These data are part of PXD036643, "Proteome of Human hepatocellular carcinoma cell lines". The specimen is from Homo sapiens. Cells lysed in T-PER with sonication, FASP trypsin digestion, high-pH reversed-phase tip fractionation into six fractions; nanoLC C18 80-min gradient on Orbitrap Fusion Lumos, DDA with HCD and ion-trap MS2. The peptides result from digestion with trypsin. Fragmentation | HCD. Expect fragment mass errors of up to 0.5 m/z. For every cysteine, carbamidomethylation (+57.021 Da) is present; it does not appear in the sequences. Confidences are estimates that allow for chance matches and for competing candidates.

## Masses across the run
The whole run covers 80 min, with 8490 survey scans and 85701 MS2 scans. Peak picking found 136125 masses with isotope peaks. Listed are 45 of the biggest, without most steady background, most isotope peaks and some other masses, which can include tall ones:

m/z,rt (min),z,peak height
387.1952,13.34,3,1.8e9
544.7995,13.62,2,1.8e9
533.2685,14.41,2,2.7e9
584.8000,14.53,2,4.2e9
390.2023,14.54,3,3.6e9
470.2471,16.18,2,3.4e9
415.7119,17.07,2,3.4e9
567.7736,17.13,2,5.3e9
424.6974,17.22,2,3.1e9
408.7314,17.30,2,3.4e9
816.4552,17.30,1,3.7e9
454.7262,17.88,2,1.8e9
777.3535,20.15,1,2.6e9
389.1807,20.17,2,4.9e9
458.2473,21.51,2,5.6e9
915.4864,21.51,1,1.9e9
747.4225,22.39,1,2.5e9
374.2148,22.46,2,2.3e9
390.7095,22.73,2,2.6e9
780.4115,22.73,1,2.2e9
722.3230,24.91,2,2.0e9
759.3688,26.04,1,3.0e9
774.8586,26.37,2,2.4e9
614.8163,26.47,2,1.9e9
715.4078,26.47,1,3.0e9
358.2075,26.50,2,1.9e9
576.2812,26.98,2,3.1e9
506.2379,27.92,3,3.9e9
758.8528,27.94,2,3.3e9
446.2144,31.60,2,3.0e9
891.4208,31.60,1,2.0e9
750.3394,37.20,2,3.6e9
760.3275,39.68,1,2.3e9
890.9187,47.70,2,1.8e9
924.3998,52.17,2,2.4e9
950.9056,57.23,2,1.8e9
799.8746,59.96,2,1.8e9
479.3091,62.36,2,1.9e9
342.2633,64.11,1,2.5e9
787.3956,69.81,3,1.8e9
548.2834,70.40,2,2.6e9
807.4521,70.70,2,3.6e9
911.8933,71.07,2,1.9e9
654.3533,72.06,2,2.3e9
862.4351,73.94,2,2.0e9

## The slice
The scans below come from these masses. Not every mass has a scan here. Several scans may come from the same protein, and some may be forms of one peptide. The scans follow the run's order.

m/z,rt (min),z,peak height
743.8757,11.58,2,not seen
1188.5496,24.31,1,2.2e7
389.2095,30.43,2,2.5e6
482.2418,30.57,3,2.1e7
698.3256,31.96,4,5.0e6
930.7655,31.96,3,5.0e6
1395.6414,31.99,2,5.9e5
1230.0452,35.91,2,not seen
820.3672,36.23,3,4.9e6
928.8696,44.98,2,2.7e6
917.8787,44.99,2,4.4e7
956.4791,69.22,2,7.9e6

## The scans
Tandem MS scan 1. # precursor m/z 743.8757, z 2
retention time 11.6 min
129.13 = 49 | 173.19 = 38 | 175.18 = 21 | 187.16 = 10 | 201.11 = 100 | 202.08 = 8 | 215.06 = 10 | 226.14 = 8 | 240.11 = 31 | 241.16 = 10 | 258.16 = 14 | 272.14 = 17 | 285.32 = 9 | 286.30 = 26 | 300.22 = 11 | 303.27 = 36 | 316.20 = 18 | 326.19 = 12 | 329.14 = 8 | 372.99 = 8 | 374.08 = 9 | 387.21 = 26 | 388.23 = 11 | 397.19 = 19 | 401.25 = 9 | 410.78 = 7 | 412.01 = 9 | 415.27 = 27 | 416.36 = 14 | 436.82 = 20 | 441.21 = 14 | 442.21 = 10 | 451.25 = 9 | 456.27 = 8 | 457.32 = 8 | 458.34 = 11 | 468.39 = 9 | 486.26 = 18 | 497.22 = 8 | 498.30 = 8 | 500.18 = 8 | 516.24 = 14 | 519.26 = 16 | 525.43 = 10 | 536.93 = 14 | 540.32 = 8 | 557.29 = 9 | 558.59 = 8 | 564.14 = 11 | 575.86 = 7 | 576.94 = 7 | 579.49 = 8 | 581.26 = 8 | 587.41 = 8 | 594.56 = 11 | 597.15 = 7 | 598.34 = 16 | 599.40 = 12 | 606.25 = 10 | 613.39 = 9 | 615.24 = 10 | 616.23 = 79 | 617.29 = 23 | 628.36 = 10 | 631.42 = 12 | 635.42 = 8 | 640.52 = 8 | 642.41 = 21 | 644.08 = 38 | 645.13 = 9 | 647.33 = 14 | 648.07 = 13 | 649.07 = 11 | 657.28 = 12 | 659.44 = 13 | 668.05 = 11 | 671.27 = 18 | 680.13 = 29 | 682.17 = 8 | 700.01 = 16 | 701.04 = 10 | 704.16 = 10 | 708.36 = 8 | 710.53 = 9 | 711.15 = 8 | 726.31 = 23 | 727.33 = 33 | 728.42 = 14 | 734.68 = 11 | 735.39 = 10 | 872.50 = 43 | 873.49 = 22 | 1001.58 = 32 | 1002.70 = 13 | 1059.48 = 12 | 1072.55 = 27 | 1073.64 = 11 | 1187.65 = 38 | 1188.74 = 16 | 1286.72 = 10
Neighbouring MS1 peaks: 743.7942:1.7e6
Leading candidate: AEVDAEKPGATDRK (99%)
Assignments:
b2+	201.11
y1-H2O+	129.13
y8+	872.50
y12++	644.08
y11+	1187.65
a2+	173.19
y2+	303.27
y9+	1001.58
y10+	1072.55
b4+	415.27
a4+	387.21
y8+ iso1	873.49
y8++	436.82
b4-H2O+	397.19
b5+	486.26
a3+	272.14
y11+ iso1	1188.74
y4+	519.26
y6+	647.33
y10++	536.93
y9+ iso1	1002.70
y10+ iso1	1073.64
a5+	458.34
b3+	300.22
y11++	594.56
y12+	1286.72
b6+	615.24
y3-NH3+	401.25
y13++	708.36
y7++	372.99
b6-H2O+	597.15

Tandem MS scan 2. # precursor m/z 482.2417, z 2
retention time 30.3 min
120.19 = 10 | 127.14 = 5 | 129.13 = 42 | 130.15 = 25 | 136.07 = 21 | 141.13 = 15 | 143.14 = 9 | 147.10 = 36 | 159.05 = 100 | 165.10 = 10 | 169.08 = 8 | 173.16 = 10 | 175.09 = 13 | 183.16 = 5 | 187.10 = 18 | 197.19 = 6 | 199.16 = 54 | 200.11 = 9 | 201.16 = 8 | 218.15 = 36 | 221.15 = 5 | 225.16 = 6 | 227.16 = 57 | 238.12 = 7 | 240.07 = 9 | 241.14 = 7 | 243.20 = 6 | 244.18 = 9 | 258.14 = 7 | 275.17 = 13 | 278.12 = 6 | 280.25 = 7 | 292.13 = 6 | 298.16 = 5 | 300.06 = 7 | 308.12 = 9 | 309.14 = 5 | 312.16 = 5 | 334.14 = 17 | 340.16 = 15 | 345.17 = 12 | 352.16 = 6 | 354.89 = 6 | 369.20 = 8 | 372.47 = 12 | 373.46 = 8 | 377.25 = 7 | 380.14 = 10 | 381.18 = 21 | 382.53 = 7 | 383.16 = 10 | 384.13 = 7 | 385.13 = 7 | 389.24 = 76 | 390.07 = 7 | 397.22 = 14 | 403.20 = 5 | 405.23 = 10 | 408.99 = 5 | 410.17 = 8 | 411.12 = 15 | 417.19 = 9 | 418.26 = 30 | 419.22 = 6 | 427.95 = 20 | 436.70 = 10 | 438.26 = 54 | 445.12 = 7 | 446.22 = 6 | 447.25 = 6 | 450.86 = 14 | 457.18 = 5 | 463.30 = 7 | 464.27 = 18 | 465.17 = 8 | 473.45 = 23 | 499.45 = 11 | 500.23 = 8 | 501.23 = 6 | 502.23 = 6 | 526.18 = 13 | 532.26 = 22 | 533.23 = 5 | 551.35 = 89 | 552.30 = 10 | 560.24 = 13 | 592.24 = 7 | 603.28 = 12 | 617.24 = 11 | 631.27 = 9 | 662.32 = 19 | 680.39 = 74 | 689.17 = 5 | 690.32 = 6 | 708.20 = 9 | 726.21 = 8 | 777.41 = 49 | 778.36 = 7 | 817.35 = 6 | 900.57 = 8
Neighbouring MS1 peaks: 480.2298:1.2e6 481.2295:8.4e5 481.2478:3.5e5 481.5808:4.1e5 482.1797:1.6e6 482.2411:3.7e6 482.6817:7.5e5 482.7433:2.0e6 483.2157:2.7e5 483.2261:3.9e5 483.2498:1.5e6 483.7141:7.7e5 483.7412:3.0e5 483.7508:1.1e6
Leading candidate: DAPELGYAK (99%)
Assignments:
a2+	159.05
y5+	551.35
y7++	389.24
y6+	680.39
y4+	438.26
y7+	777.41
y1-H2O+	129.13
y2+	218.15
y1+	147.10
parent-H2O++	473.45
y3+	381.18
immonium Y	136.07
y6-H2O+	662.32
b2+	187.10
b5+	526.18
y5+ iso1	552.30
b2-H2O+	169.08
y7+ iso1	778.36
b8+	817.35

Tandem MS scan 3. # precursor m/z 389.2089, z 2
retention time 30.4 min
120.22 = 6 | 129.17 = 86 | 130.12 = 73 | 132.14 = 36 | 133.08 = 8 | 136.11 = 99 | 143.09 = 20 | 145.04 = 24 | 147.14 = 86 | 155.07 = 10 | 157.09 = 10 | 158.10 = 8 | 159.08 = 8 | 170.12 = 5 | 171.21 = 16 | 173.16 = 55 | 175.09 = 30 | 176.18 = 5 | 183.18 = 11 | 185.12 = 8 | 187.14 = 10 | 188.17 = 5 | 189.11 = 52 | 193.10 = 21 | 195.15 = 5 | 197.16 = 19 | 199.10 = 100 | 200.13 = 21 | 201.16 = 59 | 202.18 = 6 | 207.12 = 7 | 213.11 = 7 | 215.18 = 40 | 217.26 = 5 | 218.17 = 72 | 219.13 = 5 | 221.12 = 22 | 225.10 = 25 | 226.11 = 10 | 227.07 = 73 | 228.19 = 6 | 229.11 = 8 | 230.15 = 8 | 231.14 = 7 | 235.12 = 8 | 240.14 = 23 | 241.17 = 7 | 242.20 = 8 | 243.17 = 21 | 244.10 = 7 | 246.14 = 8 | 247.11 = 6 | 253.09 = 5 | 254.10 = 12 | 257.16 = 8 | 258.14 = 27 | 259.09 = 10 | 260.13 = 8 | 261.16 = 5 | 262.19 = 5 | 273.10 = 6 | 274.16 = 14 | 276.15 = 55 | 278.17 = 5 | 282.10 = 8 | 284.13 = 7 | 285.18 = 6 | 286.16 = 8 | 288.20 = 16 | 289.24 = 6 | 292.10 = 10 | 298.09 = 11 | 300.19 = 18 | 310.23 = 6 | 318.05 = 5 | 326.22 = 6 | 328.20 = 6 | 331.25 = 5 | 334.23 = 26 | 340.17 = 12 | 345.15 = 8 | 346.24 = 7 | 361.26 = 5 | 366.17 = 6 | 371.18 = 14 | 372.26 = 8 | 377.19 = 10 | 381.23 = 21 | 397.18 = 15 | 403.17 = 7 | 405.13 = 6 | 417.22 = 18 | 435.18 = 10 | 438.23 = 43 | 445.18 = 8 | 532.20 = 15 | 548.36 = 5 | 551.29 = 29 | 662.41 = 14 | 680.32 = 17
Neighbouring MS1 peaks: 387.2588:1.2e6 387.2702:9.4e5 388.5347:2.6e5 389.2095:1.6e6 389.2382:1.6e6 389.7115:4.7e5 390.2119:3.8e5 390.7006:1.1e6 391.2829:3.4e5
Relative to scan 2, this peptide measures about 186.07 Da lighter. The peaks in common include that scan's y1+, y2+, y3+, y4+, y5+ and y6+. Moved by the same mass: that scan's b5+ to 340.17 (b3+ here).
Leading candidate: PELGYAK (99%)
Assignments:
a2+	199.10
immonium Y	136.11
y1+	147.14
y1-H2O+	129.17
b2+	227.07
y2+	218.17
y5++	276.15
y4+	438.23
y5+	551.29
y3+	381.23
y6+	680.32
b4+	397.18
b3+	340.17

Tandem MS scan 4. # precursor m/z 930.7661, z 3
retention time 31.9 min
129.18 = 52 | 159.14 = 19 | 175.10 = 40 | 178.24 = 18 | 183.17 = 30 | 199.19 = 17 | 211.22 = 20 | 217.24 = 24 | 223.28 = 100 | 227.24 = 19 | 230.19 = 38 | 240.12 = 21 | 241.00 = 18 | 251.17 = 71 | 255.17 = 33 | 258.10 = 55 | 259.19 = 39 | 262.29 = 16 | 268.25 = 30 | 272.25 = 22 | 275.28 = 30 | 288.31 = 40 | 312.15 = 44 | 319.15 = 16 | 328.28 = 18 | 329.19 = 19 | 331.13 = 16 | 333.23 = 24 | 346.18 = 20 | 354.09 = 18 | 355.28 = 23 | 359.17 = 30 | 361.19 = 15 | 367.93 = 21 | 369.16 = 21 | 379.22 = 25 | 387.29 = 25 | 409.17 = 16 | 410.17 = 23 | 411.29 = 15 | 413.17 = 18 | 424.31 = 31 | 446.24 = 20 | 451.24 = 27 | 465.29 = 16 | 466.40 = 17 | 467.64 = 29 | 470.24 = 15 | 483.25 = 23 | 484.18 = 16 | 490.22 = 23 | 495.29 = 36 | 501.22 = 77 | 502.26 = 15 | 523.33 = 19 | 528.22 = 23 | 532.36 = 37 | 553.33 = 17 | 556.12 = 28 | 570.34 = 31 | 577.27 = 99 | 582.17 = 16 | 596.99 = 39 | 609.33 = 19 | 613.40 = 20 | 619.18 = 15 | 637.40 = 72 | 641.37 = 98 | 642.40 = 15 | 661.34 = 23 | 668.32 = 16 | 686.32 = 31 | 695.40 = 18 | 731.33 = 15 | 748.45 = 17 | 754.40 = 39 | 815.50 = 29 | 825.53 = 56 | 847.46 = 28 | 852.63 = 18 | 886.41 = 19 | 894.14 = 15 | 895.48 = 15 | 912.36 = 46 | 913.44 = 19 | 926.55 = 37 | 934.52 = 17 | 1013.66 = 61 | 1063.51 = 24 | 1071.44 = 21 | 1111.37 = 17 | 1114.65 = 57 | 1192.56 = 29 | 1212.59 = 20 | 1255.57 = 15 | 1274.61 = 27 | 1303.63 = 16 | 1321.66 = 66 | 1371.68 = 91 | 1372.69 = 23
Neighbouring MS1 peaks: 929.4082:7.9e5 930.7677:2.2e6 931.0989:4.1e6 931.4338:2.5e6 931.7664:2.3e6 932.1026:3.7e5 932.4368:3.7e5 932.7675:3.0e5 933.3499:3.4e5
Leading candidate: HIKEEPLSEEEPCTSTAIAS[Phospho]PEKK (98%)
Assignments:
a2+	223.28
y6-H3PO4+	641.37
y4+	501.22
b5+	637.40
b2+	251.17
b11+	1321.66
y10-H3PO4+	1013.66
y11-H3PO4+	1114.65
y8-H3PO4+	825.53
y1-H2O+	129.18
b10++	596.99
y7-H3PO4+	754.40
y9-H3PO4+	926.55
b9++	532.36
y5-H3PO4+	570.34
b7++	424.31
y2+	275.28
b10+	1192.56
y15-H3PO4++	815.50
b7+	847.46
y12-H3PO4+	1274.61
y3-NH3+	387.29
b3+	379.22
b9+	1063.51
b4-H2O+	490.22
y4-H2O+	483.25
b11++	661.34
b6++	367.93
y11+	1212.59
y10+	1111.37
b8+ or b16++	934.52
b11-H2O+	1303.63
b5++	319.15
y5+	668.32
y4+ iso1	502.26
y6-H3PO4+ iso1	642.40

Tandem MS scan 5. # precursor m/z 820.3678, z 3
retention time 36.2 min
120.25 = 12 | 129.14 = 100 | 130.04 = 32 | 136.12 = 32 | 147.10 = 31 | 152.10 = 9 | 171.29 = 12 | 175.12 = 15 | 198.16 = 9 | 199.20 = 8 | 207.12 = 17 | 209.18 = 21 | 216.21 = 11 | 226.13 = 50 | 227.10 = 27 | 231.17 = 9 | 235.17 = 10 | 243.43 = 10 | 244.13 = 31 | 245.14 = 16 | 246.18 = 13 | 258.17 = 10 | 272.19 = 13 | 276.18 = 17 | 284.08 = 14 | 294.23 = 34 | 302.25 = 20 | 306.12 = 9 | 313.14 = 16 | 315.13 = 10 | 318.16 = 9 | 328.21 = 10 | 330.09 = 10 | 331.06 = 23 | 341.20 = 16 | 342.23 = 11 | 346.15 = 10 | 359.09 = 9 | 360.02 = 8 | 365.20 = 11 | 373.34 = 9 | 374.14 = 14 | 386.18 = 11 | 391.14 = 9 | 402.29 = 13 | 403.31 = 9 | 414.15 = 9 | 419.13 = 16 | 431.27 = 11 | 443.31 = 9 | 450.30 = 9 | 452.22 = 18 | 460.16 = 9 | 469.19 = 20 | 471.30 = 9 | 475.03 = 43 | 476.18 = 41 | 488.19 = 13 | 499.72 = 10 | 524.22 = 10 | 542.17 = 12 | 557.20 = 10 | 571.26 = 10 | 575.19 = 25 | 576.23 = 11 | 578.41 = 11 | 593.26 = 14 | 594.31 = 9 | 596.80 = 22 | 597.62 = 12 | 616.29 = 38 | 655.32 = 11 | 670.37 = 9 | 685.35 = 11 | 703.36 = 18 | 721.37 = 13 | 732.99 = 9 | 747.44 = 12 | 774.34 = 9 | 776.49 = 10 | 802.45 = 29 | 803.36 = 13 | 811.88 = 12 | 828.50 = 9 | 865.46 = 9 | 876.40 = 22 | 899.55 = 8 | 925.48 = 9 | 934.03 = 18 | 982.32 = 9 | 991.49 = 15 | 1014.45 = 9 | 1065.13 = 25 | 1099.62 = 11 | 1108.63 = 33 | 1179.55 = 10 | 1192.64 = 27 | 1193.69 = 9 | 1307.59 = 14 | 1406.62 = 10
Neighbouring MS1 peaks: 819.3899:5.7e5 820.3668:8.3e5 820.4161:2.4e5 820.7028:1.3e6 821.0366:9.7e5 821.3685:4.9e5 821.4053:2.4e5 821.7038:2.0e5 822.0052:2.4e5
Leading candidate: DKSFDDEESVDGNRPSSAASAFK (99%)
Assignments:
y1-H2O+	129.14
b2-H2O+	226.13
y2+	294.23
y21++	1108.63
y1+	147.10
b2+	244.13
y12+	1192.64
y20++	1065.13
b3+	331.06
y12++	596.80
y17++	876.40
y4+	452.22
y18++	934.03
y2-H2O+	276.18
b3-H2O+	313.14
b7++	419.13
y19++	991.49
y13+	1307.59
b5+	593.26
y15++	747.44
y16++	811.88
y3+	365.20
a2+	216.21
y14+	1406.62
y12+ iso1	1193.69
y6+	594.31
y9+	865.46

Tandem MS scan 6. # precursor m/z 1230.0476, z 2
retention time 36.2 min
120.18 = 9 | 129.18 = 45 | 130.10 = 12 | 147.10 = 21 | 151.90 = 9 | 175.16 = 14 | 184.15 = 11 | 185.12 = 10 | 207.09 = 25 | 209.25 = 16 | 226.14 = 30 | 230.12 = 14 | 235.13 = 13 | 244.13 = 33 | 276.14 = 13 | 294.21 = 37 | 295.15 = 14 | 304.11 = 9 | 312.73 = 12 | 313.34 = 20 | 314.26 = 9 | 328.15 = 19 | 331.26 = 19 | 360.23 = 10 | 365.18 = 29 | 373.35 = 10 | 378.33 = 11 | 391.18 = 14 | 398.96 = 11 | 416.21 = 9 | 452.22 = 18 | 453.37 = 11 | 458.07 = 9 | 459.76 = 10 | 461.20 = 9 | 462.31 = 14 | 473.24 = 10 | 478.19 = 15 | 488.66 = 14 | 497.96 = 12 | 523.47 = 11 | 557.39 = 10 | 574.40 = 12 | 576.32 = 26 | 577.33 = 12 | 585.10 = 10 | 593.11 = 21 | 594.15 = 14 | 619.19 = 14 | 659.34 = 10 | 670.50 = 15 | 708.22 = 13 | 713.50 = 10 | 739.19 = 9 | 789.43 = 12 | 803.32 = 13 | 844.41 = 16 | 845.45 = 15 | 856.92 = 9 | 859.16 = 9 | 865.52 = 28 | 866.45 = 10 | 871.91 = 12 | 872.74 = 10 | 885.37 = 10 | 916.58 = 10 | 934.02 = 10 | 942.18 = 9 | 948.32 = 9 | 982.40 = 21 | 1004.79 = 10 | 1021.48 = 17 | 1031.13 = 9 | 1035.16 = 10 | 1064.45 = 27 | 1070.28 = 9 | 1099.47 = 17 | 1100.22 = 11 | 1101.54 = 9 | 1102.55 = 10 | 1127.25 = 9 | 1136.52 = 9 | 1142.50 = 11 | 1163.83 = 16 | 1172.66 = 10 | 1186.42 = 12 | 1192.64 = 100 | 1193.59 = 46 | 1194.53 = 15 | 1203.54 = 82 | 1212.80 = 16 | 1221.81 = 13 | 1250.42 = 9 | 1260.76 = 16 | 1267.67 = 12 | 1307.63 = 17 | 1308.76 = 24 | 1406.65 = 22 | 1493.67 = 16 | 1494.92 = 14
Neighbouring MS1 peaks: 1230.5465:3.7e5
The same neutral mass as scan 5, at another charge and at about the same time. Recurring here: scan 5's y1+, y2+, y3+, y4+, y9+, y12+, y13+ and y14+.
Leading candidate: DKSFDDEESVDGNRPSSAASAFK (99%)
Assignments:
y12+	1192.64
y12+ iso1	1193.59
y1-H2O+	129.18
y2+	294.21
b2+	244.13
b2-H2O+	226.14
y3+	365.18
y9+	865.52
y6-H2O+ or b5-NH3+	576.32
y14+	1406.65
y1+	147.10
b5+	593.11
b3+	331.26
y4+	452.22
y10+	1021.48
y13+	1307.63
y15+	1493.67
b4+	478.19
y2-H2O+	276.14
b6+	708.22
y9+ iso1	866.45
y22++	1172.66
b11-NH3+	1250.42
b8-H2O+	948.32
b4-NH3+	461.20
immonium F	120.18

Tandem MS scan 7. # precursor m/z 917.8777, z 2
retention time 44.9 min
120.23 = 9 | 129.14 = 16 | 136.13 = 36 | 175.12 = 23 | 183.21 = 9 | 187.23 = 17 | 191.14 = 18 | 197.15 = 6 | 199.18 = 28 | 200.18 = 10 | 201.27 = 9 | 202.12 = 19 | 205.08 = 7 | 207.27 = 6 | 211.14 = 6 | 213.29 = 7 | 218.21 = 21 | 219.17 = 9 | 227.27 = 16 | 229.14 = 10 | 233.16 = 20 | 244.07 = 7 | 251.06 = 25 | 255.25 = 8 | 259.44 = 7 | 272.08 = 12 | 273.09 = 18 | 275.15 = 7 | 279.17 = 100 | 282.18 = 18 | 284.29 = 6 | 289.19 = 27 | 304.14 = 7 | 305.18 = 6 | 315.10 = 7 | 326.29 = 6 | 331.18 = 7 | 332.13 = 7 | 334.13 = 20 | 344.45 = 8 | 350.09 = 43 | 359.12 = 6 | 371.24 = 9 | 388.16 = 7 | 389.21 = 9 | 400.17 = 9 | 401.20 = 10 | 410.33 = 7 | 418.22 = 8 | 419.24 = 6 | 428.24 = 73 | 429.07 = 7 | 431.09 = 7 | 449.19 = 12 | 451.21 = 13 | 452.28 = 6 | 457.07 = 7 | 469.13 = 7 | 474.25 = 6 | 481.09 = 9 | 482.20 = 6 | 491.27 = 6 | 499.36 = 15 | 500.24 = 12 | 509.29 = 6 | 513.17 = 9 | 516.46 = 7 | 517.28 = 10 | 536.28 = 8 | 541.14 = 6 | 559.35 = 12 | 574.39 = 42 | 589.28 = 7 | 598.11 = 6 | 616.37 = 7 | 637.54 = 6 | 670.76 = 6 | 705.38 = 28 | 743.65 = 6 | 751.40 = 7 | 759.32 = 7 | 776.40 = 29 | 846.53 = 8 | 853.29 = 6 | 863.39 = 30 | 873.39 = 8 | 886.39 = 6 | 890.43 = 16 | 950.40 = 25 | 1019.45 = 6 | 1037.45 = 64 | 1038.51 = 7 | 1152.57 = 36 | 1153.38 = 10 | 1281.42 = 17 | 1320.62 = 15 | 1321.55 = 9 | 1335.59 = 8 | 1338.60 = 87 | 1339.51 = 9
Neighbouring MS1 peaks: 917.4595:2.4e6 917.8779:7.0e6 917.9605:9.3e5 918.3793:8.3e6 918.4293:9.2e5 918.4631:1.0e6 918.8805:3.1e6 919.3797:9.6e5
Leading candidate: YDAFGEDSSSAMGVENR (99%)
Assignments:
b2+	279.17
y13+	1338.60
y10+	1037.45
b3+	350.09
y5+	574.39
y11+	1152.57
y8+	863.39
y7+	776.40
y6+	705.38
y2+	289.19
a2+	251.06
y9+	950.40
y1+	175.12
y12+	1281.42
y13-H2O+	1320.62
y4-H2O+	499.36
y2-NH3+	272.08
y4+	517.28
y11+ iso1	1153.38
y3-NH3+	401.20
y13+ iso1	1339.51
immonium F	120.23
y3-H2O+	400.17
b5-H2O+	536.28
y3+	418.22
y7-NH3+	759.32
y10+ iso1	1038.51
y10-H2O+	1019.45

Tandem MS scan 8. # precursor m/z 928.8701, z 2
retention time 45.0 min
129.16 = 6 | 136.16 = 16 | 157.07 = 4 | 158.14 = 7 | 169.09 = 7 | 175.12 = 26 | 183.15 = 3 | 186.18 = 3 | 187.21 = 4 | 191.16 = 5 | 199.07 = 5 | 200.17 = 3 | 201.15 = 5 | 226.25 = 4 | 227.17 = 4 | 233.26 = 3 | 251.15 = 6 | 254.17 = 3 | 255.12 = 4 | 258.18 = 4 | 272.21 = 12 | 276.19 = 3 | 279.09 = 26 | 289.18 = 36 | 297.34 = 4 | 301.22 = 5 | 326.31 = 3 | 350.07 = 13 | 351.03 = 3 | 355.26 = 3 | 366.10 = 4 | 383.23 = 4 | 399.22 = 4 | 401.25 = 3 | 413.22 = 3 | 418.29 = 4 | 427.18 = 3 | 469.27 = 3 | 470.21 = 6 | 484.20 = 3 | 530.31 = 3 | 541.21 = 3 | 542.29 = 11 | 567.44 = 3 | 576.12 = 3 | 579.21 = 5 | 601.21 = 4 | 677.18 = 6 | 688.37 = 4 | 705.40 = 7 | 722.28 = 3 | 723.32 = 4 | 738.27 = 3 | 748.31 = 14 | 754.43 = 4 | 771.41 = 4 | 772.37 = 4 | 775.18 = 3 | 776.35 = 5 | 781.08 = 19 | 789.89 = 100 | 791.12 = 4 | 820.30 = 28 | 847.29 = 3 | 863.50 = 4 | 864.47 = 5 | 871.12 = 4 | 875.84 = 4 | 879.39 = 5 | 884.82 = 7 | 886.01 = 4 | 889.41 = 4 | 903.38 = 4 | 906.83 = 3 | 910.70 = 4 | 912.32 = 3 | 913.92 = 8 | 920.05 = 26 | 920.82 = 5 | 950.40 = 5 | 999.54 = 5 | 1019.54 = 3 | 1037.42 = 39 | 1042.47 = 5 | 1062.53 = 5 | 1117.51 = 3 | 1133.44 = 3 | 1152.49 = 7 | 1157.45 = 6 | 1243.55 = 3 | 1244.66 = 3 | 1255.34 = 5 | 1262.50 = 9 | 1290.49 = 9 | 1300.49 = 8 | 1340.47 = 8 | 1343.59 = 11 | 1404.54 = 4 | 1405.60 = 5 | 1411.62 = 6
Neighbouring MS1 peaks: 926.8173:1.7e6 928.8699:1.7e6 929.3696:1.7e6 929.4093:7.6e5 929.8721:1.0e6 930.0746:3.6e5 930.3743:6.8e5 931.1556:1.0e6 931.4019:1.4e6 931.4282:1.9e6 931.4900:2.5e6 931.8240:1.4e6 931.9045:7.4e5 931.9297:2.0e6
Compared with scan 7, the neutral mass is about 21.98 Da heavier. The peaks in common include that scan's y1+, y2+, y3+, y6+, y7+, y8+, y9+ and y10+.
Leading candidate: YDAFGEDSSSAMGVENR and a sodium ion in place of a proton (+21.982 Da), position not fixed by the fragments (90%)
Assignments:
y15++	789.89
y10+	1037.42
y2+	289.18
b7+	820.30
b2+	279.09
parent-H2O++	920.05
y1+	175.12
y15-H2O++	781.08
b3+	350.07
y2-NH3+	272.21
y13-NH3+	1343.59
b13+	1340.47
y1-NH3+	158.14
y6+	705.40
a2+	251.15
a6+	677.18
y7+	776.35
y9+	950.40
y8+	863.50
y1-H2O+	157.07
y3+	418.29
b3+ iso1	351.03
y3-NH3+	401.25
y10-H2O+	1019.54
a4+	469.27

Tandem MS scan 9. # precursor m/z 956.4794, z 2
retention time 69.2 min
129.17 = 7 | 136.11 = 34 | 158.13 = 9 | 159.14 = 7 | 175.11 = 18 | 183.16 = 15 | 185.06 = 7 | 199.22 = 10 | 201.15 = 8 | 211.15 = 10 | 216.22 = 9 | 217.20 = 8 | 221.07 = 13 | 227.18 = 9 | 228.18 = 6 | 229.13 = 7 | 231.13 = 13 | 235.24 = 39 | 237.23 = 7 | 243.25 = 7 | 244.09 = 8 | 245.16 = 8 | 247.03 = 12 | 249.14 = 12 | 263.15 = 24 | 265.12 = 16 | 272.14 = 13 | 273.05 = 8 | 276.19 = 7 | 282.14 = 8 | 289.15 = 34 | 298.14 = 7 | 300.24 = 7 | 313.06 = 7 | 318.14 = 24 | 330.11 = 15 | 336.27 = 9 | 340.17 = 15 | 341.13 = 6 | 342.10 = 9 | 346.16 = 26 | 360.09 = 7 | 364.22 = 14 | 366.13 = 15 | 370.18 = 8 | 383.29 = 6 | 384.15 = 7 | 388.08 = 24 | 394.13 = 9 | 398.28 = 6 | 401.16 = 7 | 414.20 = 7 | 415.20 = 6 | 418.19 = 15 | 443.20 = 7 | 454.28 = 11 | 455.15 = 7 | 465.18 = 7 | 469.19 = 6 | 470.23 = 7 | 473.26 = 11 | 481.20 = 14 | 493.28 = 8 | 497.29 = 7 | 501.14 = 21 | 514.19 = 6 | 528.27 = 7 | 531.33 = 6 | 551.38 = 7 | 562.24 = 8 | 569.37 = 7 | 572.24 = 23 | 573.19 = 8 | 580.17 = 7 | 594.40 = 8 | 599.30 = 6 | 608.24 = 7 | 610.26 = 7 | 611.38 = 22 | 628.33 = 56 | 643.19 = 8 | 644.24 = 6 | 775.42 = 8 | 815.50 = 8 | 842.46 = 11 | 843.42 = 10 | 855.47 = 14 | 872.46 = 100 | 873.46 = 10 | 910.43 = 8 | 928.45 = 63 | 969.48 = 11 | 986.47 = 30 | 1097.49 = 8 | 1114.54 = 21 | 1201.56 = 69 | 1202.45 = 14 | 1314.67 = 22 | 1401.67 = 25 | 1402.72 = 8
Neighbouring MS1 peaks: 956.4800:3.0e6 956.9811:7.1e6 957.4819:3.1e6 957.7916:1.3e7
Leading candidate: VYTFSISQNPFPIENR (99%)
Assignments:
y7+	872.46
y10+	1201.56
y5+	628.33
a2+	235.24
y2+	289.15
immonium Y	136.11
y8+	986.47
b3-H2O+	346.16
y12+	1401.67
b2+	263.15
y5-NH3+	611.38
y11+	1314.67
y9+	1114.54
y1+	175.11
y3+	418.19
b3+	364.22
y10+ iso1	1202.45
y7-NH3+	855.47
y2-NH3+	272.14
y8-NH3+	969.48
y7+ iso1	873.46
y1-NH3+	158.13
a3+	336.27
y6+	775.42
b2-H2O+	245.16
y9-NH3+	1097.49
y12+ iso1	1402.72
b4-H2O+	493.28
b5-H2O+	580.17
y3-NH3+	401.16
y5-H2O+	610.26
y4-NH3+	514.19
y4+	531.33

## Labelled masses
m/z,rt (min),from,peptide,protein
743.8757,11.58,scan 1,AEVDAEKPGATDRK,ARHGEF1
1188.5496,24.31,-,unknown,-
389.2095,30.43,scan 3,PELGYAK,NPLOC4
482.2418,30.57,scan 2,DAPELGYAK,NPLOC4
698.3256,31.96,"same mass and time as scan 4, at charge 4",HIKEEPLSEEEPCTSTAIAS[Phospho]PEKK,NOP58
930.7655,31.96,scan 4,HIKEEPLSEEEPCTSTAIAS[Phospho]PEKK,NOP58
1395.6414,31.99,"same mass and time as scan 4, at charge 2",HIKEEPLSEEEPCTSTAIAS[Phospho]PEKK,NOP58
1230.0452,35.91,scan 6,DKSFDDEESVDGNRPSSAASAFK,CLASP2
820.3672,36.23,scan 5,DKSFDDEESVDGNRPSSAASAFK,CLASP2
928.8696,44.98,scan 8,YDAFGEDSSSAMGVENR + a sodium ion in place of a proton (+21.982 Da) (site open),NOP58
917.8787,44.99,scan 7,YDAFGEDSSSAMGVENR,NOP58
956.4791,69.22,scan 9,VYTFSISQNPFPIENR,NPLOC4

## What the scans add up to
- Scans 2, 3 and 9: 3 peptides of Nuclear protein localization protein 4 homolog (NPLOC4, Q8TAT6). These scans cover residues 405-413 and 461-476 of its 608 residues.
- Scans 4, 7 and 8: 2 peptides of Nucleolar protein 58 (NOP58, Q9Y2X3). These scans cover residues 372-388 and 495-518 of its 529 residues.